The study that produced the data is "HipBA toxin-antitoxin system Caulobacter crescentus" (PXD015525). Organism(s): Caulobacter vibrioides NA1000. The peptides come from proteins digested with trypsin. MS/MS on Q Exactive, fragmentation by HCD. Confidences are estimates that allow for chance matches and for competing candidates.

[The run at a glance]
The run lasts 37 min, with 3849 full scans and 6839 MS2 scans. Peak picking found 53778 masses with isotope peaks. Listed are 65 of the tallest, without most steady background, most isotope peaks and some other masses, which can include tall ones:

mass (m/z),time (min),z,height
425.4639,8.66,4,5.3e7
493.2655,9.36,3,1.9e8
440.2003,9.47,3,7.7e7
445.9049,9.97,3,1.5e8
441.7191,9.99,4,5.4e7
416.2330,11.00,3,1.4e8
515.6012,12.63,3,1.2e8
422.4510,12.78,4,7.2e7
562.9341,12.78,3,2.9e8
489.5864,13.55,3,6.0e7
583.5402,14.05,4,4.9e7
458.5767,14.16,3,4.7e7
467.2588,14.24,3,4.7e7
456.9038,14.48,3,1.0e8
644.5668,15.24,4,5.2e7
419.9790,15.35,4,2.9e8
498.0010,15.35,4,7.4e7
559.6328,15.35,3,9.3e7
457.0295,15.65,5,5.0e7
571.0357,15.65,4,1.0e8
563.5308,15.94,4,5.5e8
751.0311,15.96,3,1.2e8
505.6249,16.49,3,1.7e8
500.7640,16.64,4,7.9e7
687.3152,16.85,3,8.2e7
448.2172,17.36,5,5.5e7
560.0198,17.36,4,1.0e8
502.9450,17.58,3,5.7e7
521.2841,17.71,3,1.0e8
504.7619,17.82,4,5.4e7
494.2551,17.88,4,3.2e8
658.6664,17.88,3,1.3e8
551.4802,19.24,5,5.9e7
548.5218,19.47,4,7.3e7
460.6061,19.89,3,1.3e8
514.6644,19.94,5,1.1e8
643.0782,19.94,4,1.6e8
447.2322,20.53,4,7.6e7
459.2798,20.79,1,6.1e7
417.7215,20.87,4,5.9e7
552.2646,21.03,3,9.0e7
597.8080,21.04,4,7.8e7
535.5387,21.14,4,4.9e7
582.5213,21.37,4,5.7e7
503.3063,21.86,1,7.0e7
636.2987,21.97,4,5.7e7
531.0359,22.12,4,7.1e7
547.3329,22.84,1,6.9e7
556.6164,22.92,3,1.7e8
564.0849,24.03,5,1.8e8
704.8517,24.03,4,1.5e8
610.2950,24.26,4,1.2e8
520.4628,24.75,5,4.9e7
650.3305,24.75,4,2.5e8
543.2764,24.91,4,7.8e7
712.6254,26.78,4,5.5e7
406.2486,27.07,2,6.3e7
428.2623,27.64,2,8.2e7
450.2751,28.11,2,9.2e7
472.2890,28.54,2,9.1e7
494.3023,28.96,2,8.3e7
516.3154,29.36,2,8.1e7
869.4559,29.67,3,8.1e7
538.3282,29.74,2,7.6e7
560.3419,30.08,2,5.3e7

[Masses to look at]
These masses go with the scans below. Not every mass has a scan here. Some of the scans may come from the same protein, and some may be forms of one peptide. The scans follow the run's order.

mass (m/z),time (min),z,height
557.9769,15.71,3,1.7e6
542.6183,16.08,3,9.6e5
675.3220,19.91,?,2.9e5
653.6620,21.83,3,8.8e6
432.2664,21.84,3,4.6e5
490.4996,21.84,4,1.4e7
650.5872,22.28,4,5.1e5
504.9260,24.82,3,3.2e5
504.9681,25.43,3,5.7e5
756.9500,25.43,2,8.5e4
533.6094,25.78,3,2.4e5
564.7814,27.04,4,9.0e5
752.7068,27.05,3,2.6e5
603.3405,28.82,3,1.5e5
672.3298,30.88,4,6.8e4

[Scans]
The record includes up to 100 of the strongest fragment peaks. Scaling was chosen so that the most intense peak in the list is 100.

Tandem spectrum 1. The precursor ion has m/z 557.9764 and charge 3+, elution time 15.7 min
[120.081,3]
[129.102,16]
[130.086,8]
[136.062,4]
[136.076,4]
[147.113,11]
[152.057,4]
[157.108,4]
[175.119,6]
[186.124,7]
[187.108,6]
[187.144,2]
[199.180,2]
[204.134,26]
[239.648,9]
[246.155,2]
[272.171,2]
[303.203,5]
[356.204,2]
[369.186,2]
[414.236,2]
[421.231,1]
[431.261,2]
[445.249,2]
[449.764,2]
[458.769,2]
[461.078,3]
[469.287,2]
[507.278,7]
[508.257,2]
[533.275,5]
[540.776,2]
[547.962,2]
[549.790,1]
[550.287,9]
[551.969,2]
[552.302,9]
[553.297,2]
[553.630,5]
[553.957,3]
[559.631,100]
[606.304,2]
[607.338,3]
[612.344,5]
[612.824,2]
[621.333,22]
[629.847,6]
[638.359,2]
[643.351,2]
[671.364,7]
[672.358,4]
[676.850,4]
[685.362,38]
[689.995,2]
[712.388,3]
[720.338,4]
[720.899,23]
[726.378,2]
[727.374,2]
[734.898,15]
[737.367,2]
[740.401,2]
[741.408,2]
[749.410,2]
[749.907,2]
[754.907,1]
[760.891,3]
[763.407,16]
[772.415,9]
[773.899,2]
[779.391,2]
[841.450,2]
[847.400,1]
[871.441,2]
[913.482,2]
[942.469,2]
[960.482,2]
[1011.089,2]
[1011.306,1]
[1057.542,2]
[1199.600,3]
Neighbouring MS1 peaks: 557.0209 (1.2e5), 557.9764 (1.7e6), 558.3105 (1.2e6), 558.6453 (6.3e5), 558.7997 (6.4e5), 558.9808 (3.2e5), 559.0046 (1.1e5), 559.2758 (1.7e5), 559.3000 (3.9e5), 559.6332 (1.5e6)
Fragment ions: 129.102 is y1-H2O; 130.086 is y1-NH3; 147.113 is y1; 186.124 is y2-H2O; 187.108 is y2-NH3; 204.134 is y2; 303.203 is y3; 356.204 is b3; 414.236 is y4-NH3; 431.261 is y4; 449.764 is b8++; 469.287 is b4; 507.278 is b9++; 550.287 is y10-NH3++; 551.969 is p-H2O+++; 552.302 is p-NH3+++; 612.824 is b11-NH3++; 621.333 is b11++; 643.351 is b6; 676.850 is b12-NH3++; 685.362 is b12++; 726.378 is b13-NH3++; 734.898 is b13++; 749.410 is y14-H2O++; 749.907 is y14-H2O++ 13C; 763.407 is b14++
Sequence: RQAISSVRDVEQVGK
Est. probability: 99%
Competing matches: none in contention

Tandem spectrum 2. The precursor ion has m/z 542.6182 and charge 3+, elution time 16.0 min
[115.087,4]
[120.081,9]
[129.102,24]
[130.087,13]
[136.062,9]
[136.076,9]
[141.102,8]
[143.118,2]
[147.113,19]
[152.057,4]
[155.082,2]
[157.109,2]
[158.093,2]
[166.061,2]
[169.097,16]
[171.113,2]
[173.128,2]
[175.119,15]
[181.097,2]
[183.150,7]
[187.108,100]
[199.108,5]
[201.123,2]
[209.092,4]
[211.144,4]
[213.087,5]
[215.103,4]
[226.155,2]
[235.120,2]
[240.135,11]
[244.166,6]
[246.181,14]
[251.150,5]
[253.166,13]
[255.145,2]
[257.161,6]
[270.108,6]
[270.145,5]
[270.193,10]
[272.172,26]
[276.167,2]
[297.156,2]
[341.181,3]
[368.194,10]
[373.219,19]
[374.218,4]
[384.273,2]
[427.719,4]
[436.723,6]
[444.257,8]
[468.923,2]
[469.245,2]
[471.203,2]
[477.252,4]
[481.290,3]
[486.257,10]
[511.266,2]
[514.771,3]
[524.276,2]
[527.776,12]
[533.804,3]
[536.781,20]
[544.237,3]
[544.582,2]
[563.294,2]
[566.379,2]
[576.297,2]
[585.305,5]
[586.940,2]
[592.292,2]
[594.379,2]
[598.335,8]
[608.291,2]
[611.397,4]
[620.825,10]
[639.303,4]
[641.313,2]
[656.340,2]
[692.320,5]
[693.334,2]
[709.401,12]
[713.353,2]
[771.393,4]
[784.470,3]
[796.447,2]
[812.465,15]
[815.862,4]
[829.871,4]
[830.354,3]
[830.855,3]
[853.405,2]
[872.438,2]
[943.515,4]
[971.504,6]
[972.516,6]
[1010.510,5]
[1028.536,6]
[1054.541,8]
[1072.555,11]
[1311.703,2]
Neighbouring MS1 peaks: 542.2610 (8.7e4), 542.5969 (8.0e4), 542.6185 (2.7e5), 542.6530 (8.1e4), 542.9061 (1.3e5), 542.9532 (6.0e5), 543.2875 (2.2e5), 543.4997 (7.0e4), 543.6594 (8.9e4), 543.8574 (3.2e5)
Fragment ions: 136.076 is immonium Y; 169.097 is y2-H2O; 187.108 is y2; 240.135 is internal PAA; 270.145 is internal TPA; 297.156 is y3-H2O; 341.181 is internal TPAA; 368.194 is y4-H2O; 427.719 is b7-H2O++; 436.723 is b7++; 477.252 is b8-H2O++; 486.257 is b8++; 527.776 is b9-H2O++; 536.781 is b9++; 576.297 is b10-H2O++; 585.305 is b10++; 620.825 is b11++; 656.340 is b12++; 771.393 is b6; 872.438 is b7; 943.515 is a8; 971.504 is b8; 972.516 is b8 13C; 1054.541 is b9-H2O; 1072.555 is b9
Sequence: HNRTYVTVTPAAQPA
Est. probability: 99%
Competing matches: none in contention

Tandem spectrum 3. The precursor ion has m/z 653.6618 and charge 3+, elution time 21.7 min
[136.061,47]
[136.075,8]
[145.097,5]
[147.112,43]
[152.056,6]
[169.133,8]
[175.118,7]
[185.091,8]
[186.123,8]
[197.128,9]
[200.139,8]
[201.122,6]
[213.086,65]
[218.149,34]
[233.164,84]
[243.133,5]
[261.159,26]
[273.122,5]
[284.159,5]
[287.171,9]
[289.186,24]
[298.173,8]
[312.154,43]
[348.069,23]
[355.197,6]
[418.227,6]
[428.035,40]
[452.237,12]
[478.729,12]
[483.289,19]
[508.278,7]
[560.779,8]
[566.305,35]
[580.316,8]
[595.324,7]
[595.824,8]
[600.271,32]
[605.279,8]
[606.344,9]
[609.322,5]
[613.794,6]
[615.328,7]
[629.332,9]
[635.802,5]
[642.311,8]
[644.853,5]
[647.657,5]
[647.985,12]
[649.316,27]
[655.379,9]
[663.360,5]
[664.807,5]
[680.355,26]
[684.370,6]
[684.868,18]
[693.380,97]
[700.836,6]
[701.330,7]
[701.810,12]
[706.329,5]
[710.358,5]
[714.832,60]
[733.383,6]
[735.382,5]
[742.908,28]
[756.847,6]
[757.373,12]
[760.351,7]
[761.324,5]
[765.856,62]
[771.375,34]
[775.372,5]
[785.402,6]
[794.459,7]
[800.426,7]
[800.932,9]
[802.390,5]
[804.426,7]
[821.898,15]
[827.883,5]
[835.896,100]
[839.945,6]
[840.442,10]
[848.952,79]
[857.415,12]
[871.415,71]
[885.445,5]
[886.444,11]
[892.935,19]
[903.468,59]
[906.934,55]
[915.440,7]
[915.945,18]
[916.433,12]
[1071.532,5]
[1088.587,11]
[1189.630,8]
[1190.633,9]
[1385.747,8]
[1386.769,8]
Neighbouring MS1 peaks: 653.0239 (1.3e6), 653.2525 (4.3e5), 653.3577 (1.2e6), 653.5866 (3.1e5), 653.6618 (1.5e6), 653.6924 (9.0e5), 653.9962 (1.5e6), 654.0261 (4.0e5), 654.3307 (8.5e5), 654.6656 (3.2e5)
Fragment ions: 145.097 is y3++; 147.112 is y1; 200.139 is y2-H2O; 201.122 is y2-NH3; 218.149 is y2; 289.186 is y3; 418.227 is y4; 478.729 is b8++; 580.316 is y11++; 600.271 is b5; 605.279 is b11-NH3++; 613.794 is b11++; 647.657 is p-H2O+++; 647.985 is p-NH3+++; 649.316 is b12++; 680.355 is y13++; 714.832 is b13++; 733.383 is y7; 771.375 is b14++; 802.390 is y15++; 804.426 is y8; 835.896 is b15++; 871.415 is b16++; 906.934 is b17++
Sequence: AQREDAERQAAAMLEAAK
Est. probability: 99%
Competing matches: none in contention
Probably co-isolated: IFPDVPVTGKPAEVRM[Oxidation]GK [z=3] - 261.159 is b2; 735.382 is y6; 903.468 is y8; 1088.587 is y10; 1189.630 is y11; 1385.747 is y13

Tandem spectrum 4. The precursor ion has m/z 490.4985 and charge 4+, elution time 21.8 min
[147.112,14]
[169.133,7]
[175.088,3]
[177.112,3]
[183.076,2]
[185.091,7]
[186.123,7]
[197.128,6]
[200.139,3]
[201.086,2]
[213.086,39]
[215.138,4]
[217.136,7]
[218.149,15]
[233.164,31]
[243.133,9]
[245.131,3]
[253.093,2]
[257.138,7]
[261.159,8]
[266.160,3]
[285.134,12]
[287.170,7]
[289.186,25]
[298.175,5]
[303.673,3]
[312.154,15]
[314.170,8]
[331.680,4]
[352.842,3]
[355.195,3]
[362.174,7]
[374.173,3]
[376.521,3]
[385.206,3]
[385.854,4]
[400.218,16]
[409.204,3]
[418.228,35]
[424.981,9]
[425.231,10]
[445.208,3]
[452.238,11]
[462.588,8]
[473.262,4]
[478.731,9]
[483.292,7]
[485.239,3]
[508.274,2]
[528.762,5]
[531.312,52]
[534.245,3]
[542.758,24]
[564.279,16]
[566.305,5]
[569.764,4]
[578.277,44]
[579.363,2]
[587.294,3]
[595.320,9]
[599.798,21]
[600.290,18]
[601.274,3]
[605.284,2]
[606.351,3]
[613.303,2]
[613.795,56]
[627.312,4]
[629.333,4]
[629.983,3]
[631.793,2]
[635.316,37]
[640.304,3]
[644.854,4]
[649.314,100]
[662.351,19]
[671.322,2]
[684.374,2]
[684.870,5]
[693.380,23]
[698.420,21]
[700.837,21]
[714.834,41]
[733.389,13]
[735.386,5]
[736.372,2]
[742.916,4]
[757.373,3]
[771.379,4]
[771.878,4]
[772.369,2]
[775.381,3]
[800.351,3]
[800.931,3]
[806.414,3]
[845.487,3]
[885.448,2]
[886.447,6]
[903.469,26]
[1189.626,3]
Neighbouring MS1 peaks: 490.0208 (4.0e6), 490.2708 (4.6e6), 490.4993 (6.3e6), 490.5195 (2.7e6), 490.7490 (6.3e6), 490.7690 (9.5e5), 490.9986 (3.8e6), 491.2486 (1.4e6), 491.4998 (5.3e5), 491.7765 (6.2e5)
Same neutral mass as scan 3, at another charge and at about the same time. The peaks in common include that scan's b12++, b13++, b14++, y1, y2, y3, y4 and y7.
Fragment ions: 147.112 is y1; 183.076 is b2-NH3; 200.139 is y2-H2O; 201.086 is internal AE; 215.138 is internal LE-CO; 217.136 is internal ML-CO; 218.149 is y2; 243.133 is internal LE; 245.131 is internal ML; 266.160 is y5++; 289.186 is y3; 314.170 is internal LEA; 331.680 is y6++; 362.174 is b9+++; 374.173 is internal MLE; 385.206 is internal LEAA; 385.854 is b10+++; 400.218 is y4-H2O; 418.228 is y4; 445.208 is internal AMLE; 478.731 is b8++; 531.312 is y5; 534.245 is b9-NH3++; 542.758 is b9++; 569.764 is b10-NH3++; 578.277 is b10++; 587.294 is y16+++; 605.284 is b11-NH3++; 613.795 is b11++; 629.983 is y17+++; 640.304 is b12-H2O++; 649.314 is b12++; 662.351 is y6; 714.834 is b13++; 733.389 is y7; 771.379 is b14++; 771.878 is b14++ 13C; 800.351 is b7
Sequence: AQREDAERQAAAMLEAAK
Est. probability: 99%
Competing matches: none in contention

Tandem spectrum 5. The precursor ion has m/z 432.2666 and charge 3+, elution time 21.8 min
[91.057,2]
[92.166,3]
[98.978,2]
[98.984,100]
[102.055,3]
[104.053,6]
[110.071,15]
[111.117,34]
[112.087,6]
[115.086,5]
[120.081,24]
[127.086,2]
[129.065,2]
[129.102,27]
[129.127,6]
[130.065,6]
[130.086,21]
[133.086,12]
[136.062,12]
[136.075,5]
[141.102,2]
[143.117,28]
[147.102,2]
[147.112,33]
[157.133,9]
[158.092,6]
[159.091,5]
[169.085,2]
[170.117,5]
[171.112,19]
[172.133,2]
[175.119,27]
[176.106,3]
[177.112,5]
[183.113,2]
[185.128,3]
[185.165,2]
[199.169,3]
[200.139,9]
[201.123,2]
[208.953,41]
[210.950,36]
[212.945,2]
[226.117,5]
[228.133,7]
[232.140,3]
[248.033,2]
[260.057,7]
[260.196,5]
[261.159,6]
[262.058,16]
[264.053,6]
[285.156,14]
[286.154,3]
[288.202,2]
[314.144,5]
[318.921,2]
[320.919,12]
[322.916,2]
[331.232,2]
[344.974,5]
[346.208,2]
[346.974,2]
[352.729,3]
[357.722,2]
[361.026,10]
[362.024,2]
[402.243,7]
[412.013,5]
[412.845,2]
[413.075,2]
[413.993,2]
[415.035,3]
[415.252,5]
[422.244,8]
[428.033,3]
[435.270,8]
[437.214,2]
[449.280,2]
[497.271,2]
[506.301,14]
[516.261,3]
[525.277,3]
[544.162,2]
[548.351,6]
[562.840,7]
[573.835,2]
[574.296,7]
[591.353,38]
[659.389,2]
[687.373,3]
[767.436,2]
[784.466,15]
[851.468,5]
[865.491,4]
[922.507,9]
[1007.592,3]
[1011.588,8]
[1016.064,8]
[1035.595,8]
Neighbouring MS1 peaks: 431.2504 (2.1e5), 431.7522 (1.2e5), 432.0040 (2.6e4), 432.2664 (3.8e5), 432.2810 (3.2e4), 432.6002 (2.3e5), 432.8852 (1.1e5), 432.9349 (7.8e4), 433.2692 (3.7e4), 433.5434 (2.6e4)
Fragment ions: 102.055 is immonium E; 112.087 is immonium R-NH3; 129.102 is y1-H2O; 130.086 is y1-NH3; 143.117 is a2; 147.112 is y1; 171.112 is b2; 260.196 is y2; 285.156 is internal GIN; 331.232 is y3; 449.280 is y8++; 506.301 is y9++; 525.277 is internal PRAEA; 562.840 is y10++; 591.353 is y11++; 767.436 is y7-NH3; 784.466 is y7; 1007.592 is a10; 1011.588 is y9; 1035.595 is b10
Sequence: LGINIPRAEAIK
Est. probability: 99%
Competing matches: none in contention

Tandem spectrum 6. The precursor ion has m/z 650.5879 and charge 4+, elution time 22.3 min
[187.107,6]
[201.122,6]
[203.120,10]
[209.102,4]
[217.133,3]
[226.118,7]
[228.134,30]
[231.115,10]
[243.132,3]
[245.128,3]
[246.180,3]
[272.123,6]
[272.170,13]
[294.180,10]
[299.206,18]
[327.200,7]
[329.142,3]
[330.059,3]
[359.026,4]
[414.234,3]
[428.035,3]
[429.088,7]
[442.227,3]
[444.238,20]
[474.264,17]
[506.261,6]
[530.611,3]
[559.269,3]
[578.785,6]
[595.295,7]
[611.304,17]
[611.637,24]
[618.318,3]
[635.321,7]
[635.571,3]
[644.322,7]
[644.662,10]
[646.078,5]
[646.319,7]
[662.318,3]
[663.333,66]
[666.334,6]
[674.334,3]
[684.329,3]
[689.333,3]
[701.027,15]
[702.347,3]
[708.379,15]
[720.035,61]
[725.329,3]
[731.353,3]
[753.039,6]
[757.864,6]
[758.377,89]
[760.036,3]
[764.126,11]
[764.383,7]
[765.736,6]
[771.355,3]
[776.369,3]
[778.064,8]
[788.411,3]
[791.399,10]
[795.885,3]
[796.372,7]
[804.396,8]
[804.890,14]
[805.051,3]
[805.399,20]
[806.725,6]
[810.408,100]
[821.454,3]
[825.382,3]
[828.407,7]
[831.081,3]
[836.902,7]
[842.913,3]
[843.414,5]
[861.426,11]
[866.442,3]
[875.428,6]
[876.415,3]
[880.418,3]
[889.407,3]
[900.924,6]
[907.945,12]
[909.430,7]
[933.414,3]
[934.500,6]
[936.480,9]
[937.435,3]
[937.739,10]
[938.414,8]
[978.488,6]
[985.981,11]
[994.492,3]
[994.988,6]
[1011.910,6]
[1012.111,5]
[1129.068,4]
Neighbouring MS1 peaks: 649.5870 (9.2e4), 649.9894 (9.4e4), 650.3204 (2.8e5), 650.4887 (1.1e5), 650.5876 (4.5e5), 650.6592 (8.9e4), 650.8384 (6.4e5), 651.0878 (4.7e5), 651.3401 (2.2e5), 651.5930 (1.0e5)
Fragment ions: 228.134 is b3; 243.132 is internal EL; 272.123 is internal GVD; 299.206 is a4; 327.200 is b4; 329.142 is internal GVDG; 414.234 is a5; 442.227 is b5; 444.238 is y8++; 474.264 is y4; 578.785 is y11++; 611.304 is y17+++; 611.637 is y17+++ 13C; 644.322 is y18+++; 644.662 is y18+++ 13C; 646.078 is p-H2O++++; 663.333 is y19+++; 701.027 is y20+++; 720.035 is y21+++; 758.377 is y22+++; 791.399 is y23+++; 810.408 is y24+++; 907.945 is y17-NH3++; 985.981 is y19-NH3++; 994.492 is y19++; 994.988 is y19++ 13C
Sequence: AVGVDGIGVGGELYRPGDRAADVAER
Est. probability: 90%
Competing matches: none in contention

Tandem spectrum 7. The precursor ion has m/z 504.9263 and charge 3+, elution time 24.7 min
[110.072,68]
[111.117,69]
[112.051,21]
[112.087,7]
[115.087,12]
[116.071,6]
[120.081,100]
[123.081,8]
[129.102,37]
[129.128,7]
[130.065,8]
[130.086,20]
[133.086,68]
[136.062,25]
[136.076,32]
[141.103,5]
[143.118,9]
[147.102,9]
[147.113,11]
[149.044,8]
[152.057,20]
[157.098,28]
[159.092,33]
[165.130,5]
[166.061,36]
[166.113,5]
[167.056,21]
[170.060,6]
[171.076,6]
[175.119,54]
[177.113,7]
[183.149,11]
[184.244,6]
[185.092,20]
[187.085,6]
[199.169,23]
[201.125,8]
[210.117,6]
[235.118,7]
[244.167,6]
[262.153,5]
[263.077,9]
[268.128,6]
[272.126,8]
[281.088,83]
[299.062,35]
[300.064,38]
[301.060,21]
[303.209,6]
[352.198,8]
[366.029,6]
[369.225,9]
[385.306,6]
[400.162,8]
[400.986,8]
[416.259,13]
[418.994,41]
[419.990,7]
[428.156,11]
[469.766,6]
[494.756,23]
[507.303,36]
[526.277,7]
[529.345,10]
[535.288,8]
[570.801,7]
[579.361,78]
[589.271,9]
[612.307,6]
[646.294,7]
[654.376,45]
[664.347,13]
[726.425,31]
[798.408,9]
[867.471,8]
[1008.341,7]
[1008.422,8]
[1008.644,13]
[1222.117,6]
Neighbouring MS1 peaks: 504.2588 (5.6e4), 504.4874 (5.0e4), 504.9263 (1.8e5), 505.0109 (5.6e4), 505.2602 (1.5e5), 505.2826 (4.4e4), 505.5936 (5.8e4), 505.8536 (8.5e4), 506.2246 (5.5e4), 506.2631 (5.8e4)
Fragment ions: 112.087 is immonium R-NH3; 120.081 is immonium F; 129.102 is y1-H2O; 130.086 is y1-NH3; 147.113 is y1; 157.098 is a2; 185.092 is b2; 272.126 is b3; 303.209 is y2; 469.766 is y8++; 507.303 is y4; 535.288 is y9++; 570.801 is y10++; 646.294 is b7; 654.376 is y5; 867.471 is y7
Sequence: SPSTAMANVFGFRK
Est. probability: 99%
Competing matches: none in contention

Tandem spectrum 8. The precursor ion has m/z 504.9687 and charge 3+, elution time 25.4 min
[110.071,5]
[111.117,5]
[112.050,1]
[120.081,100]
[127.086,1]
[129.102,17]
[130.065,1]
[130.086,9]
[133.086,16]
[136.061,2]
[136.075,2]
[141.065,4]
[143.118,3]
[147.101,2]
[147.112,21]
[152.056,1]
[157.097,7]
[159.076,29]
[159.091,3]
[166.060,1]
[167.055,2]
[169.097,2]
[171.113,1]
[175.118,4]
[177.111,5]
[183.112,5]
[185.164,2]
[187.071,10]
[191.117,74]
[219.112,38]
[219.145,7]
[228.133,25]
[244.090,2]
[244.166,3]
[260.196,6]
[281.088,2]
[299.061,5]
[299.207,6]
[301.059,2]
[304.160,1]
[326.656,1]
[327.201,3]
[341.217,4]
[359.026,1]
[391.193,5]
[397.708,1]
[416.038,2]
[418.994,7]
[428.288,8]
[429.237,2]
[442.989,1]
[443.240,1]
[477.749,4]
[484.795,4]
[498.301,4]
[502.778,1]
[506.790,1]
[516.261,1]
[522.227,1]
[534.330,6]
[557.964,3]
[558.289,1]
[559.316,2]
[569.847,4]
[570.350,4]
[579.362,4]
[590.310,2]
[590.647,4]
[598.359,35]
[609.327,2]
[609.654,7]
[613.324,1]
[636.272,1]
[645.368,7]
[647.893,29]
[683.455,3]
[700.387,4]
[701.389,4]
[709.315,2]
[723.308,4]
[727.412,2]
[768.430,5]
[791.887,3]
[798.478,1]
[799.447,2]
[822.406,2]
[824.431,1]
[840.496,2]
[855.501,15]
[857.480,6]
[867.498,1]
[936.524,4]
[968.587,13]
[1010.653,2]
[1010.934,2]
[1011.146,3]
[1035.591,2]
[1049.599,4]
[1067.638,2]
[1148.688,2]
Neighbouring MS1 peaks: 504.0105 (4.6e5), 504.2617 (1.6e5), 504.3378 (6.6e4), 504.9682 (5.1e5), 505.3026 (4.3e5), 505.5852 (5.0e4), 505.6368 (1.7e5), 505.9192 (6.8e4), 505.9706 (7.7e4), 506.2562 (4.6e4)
Fragment ions: 120.081 is immonium F; 129.102 is y1-H2O; 130.086 is y1-NH3; 143.118 is internal AV-CO; 147.112 is y1; 157.097 is internal VG; 169.097 is internal PA; 171.113 is internal AV; 191.117 is a2; 219.112 is b2; 228.133 is internal VGA; 260.196 is y2; 327.201 is internal VGAV; 341.217 is internal GAVL; 428.288 is y4; 484.795 is y9++; 534.330 is y10++; 569.847 is y11++; 570.350 is y11++ 13C; 598.359 is y12++; 647.893 is y13++; 683.455 is y6; 798.478 is y7; 855.501 is y8; 968.587 is y9
Sequence: AFVGAVLGDRVPALK
Est. probability: 99%
Competing matches: none in contention

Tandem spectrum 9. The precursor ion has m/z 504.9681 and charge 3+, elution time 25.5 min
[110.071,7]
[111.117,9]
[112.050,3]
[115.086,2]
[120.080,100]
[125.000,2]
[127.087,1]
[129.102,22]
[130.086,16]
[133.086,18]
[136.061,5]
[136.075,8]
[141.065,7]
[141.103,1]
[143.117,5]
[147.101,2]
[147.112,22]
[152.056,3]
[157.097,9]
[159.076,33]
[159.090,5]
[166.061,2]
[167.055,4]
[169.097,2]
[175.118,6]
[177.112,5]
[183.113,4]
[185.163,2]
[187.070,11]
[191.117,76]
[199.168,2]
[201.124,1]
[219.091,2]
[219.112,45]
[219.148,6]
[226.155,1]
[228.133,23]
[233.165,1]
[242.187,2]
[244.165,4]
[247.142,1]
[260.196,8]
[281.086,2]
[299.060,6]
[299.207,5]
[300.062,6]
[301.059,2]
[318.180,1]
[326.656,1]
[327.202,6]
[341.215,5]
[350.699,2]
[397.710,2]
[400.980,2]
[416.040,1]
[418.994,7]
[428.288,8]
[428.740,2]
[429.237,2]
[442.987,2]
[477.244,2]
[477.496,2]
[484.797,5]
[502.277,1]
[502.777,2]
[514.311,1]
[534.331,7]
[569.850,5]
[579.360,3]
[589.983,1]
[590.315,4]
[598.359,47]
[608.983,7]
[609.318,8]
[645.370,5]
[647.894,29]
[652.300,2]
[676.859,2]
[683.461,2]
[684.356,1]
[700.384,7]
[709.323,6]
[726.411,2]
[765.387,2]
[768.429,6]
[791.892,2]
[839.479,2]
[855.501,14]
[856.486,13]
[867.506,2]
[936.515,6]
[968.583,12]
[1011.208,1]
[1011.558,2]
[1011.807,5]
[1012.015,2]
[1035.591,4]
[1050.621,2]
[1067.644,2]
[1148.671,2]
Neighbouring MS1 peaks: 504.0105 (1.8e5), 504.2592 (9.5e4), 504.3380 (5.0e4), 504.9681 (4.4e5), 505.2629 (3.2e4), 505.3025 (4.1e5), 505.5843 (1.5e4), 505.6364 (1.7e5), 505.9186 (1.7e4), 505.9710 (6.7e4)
The same precursor as scan 8 and at about the same time. The peaks in common include scan 8's y4, y8, y9, y9++, y10++, y11++, y12++ and y13++.
Fragment ions: 120.080 is immonium F; 129.102 is y1-H2O; 130.086 is y1-NH3; 141.103 is internal PA-CO; 147.112 is y1; 157.097 is internal VG; 169.097 is internal PA; 191.117 is a2; 219.112 is b2; 219.148 is internal FV-CO; 228.133 is internal VGA; 242.187 is y2-H2O; 247.142 is internal FV; 260.196 is y2; 318.180 is b3; 327.202 is internal VGAV; 341.215 is internal GAVL; 428.288 is y4; 484.797 is y9++; 534.331 is y10++; 569.850 is y11++; 598.359 is y12++; 647.894 is y13++; 855.501 is y8; 968.583 is y9; 1050.621 is y10-NH3
Sequence: AFVGAVLGDRVPALK
Est. probability: 99%
Competing matches: none in contention

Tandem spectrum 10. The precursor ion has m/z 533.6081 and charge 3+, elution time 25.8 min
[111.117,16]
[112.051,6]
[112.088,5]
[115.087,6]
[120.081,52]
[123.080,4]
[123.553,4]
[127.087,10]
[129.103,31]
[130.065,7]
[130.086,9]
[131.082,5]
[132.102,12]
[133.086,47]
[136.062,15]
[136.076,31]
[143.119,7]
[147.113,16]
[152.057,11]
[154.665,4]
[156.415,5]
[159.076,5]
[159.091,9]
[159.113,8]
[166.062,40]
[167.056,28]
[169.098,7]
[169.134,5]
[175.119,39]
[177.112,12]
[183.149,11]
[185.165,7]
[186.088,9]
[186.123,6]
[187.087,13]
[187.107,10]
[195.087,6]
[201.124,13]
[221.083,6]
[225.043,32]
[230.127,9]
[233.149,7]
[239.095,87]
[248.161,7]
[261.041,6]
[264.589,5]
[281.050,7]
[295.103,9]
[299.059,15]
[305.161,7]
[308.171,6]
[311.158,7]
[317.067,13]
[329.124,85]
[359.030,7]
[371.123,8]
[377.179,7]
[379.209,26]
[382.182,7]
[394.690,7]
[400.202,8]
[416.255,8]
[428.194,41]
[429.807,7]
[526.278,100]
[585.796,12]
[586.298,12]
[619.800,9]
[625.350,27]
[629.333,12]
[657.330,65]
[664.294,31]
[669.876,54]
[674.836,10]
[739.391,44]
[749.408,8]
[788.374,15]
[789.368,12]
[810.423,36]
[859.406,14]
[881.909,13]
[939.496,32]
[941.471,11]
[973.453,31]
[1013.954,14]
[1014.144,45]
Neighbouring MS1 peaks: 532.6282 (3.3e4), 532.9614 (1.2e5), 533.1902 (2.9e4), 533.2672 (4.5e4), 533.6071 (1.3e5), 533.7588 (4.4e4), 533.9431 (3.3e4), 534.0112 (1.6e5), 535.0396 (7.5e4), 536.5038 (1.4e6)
Fragment ions: 112.088 is immonium R-NH3; 120.081 is immonium F; 175.119 is y1; 305.161 is y2-NH3; 379.209 is y3; 394.690 is b8++; 526.278 is y4; 586.298 is b6; 625.350 is y5; 629.333 is a7; 657.330 is b7; 739.391 is y6; 788.374 is b8; 810.423 is y7; 859.406 is b9; 941.471 is y8; 973.453 is b10
Sequence: GRSPSTAMANVFGFR via the M+1 peak
Est. probability: 90%
Competing matches: none in contention

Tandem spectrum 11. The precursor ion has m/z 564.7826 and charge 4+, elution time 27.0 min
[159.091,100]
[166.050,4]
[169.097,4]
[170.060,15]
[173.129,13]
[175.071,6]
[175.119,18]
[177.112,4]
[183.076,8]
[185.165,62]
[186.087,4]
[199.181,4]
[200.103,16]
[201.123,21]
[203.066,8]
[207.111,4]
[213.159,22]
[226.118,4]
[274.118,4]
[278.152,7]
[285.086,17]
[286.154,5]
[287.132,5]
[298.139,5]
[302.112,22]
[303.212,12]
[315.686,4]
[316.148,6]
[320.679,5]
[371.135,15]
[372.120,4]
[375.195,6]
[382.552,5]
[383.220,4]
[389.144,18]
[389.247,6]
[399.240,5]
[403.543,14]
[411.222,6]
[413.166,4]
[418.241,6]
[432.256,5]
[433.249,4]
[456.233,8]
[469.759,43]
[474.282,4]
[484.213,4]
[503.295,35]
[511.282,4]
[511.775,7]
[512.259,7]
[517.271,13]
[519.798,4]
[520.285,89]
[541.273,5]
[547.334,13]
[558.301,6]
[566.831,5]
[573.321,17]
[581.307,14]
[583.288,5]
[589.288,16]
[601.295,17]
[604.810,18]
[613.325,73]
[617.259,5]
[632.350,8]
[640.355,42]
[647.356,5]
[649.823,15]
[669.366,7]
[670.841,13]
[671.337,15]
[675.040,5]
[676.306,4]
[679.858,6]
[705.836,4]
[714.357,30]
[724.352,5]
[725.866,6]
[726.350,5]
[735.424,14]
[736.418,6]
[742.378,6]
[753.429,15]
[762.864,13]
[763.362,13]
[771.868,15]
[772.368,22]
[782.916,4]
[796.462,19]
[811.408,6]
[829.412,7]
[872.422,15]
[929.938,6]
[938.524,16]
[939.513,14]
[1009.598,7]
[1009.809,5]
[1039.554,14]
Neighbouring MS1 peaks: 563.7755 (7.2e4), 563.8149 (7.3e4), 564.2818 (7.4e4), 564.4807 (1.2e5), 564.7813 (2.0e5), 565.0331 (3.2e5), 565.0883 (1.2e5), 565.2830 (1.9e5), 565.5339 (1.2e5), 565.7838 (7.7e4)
Fragment ions: 159.091 is immonium W; 173.129 is internal SL-CO; 175.071 is internal DS-CO; 185.165 is a2; 186.087 is internal GQ; 201.123 is internal SL; 203.066 is internal DS; 213.159 is b2; 274.118 is internal WD-CO; 286.154 is internal VW; 287.132 is internal TGQ; 298.139 is internal DSL-H2O; 302.112 is internal WD; 303.212 is y2; 316.148 is internal DSL; 320.679 is y5++; 371.135 is internal WDS-H2O; 389.144 is internal WDS; 399.240 is b3; 432.256 is y3; 469.759 is y8++; 503.295 is y4; 511.282 is y9-H2O++; 511.775 is y9-NH3++; 520.285 is y9++; 583.288 is b5-H2O; 601.295 is b5; 604.810 is y10-NH3++; 613.325 is y10++; 640.355 is y5; 670.841 is y11++; 671.337 is y11++ 13C; 705.836 is y12-NH3++; 714.357 is y12++; 735.424 is y6-H2O; 736.418 is y6-NH3; 753.429 is y6; 762.864 is y13-H2O++; 763.362 is y13-NH3++; 771.868 is y13++; 772.368 is y13++ 13C; 811.408 is b7-H2O; 829.412 is b7; 938.524 is y8; 1039.554 is y9
Sequence: LVWDSLDSDWTGQLHAERK
Est. probability: 99%
Competing matches: none in contention

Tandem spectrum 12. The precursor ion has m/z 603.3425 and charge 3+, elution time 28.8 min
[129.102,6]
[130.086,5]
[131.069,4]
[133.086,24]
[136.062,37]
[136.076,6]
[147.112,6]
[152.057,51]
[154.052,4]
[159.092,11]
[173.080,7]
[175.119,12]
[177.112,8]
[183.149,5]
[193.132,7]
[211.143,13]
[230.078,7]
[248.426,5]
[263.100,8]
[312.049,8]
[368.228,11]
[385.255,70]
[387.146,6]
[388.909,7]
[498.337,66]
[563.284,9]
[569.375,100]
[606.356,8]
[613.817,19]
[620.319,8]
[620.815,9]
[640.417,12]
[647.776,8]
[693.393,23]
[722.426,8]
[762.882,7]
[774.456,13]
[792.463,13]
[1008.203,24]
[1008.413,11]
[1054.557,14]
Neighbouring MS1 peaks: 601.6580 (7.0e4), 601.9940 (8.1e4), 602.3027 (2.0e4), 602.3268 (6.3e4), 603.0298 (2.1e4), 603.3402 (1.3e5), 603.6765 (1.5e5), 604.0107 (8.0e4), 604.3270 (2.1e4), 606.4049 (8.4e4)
Fragment ions: 175.119 is y1; 183.149 is internal LP-CO; 193.132 is y3++; 211.143 is internal LP; 230.078 is internal DN; 263.100 is internal FD; 368.228 is y3-NH3; 385.255 is y3; 498.337 is y4; 569.375 is y5; 606.356 is b5; 620.319 is b11++; 620.815 is b11++ 13C; 640.417 is y6; 693.393 is b6; 774.456 is b7-H2O; 792.463 is b7; 1054.557 is b9
Sequence: LLEHLSVFDNAALPLR
Est. probability: 99%
Competing matches: none in contention

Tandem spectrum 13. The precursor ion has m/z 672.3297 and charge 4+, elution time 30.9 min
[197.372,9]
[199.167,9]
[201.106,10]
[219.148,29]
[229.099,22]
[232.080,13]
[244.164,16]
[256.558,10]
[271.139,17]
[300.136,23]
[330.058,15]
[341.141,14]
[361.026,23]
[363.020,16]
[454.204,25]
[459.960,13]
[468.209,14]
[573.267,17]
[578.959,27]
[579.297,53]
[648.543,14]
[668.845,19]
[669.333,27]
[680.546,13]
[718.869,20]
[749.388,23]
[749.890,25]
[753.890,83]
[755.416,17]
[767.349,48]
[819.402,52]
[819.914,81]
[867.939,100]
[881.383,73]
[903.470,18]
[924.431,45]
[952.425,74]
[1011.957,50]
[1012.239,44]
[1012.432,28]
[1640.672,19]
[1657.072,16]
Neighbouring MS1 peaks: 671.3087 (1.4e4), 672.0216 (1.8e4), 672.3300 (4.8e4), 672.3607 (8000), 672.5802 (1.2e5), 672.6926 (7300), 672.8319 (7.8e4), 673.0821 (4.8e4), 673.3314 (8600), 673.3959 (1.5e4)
Fragment ions: 201.106 is internal PM-CO; 229.099 is internal PM; 300.136 is internal APM; 468.209 is b9-NH3++; 578.959 is y15+++; 579.297 is y15+++ 13C; 668.845 is y11++; 753.890 is y13++; 767.349 is b7; 819.402 is y14++; 867.939 is y15++; 881.383 is b8; 903.470 is y16++; 924.431 is a9; 952.425 is b9
Sequence: AGFRYGDNAPMAVIEFVDRDVSEK
Est. probability: 90%
Competing matches: none in contention

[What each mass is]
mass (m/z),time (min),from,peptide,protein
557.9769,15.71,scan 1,RQAISSVRDVEQVGK,rplQ
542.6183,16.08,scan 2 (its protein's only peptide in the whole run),HNRTYVTVTPAAQPA,rpmA (rests on one peptide)
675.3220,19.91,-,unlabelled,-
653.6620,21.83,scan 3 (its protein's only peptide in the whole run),AQREDAERQAAAMLEAAK,atpF (rests on one peptide)
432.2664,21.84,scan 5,LGINIPRAEAIK,Imidazolonepropionase related amidohydrolase (A0A0H3C824)
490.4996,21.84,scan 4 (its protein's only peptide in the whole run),AQREDAERQAAAMLEAAK,atpF (rests on one peptide)
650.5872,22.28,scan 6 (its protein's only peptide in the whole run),AVGVDGIGVGGELYRPGDRAADVAER,2-dehydro-3-deoxy-6-phosphogalactonate aldolase (A0A0H3C6E0) (rests on one peptide)
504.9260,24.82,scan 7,SPSTAMANVFGFRK,Imidazolonepropionase related amidohydrolase (A0A0H3C824)
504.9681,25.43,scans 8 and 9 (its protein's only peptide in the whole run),AFVGAVLGDRVPALK,"D,D-heptose 1,7-bisphosphate phosphatase (A0A0H3CCB7) (rests on one peptide)"
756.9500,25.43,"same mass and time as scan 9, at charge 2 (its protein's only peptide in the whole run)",AFVGAVLGDRVPALK,"D,D-heptose 1,7-bisphosphate phosphatase (A0A0H3CCB7) (rests on one peptide)"
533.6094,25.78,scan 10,GRSPSTAMANVFGFR via the M+1 peak,Imidazolonepropionase related amidohydrolase (A0A0H3C824)
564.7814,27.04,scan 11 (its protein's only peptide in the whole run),LVWDSLDSDWTGQLHAERK,Enoyl-CoA hydratase (A0A0H3C7R8) (rests on one peptide)
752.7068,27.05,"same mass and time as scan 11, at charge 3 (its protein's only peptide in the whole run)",LVWDSLDSDWTGQLHAERK,Enoyl-CoA hydratase (A0A0H3C7R8) (rests on one peptide)
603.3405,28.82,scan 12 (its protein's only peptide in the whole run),LLEHLSVFDNAALPLR,ftsE (rests on one peptide)
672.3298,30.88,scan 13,AGFRYGDNAPMAVIEFVDRDVSEK,rplQ

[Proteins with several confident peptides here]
- Scans 1 and 13: 2 peptides of Large ribosomal subunit protein bL17 (rplQ, B8H4G0). These scans cover residues 64-78 and 100-123 of its 137 residues.
- Scans 5, 7 and 10: 3 peptides of Imidazolonepropionase related amidohydrolase (CCNA_02050, A0A0H3C824). These scans cover residues 235-250 and 402-413 of its 489 residues.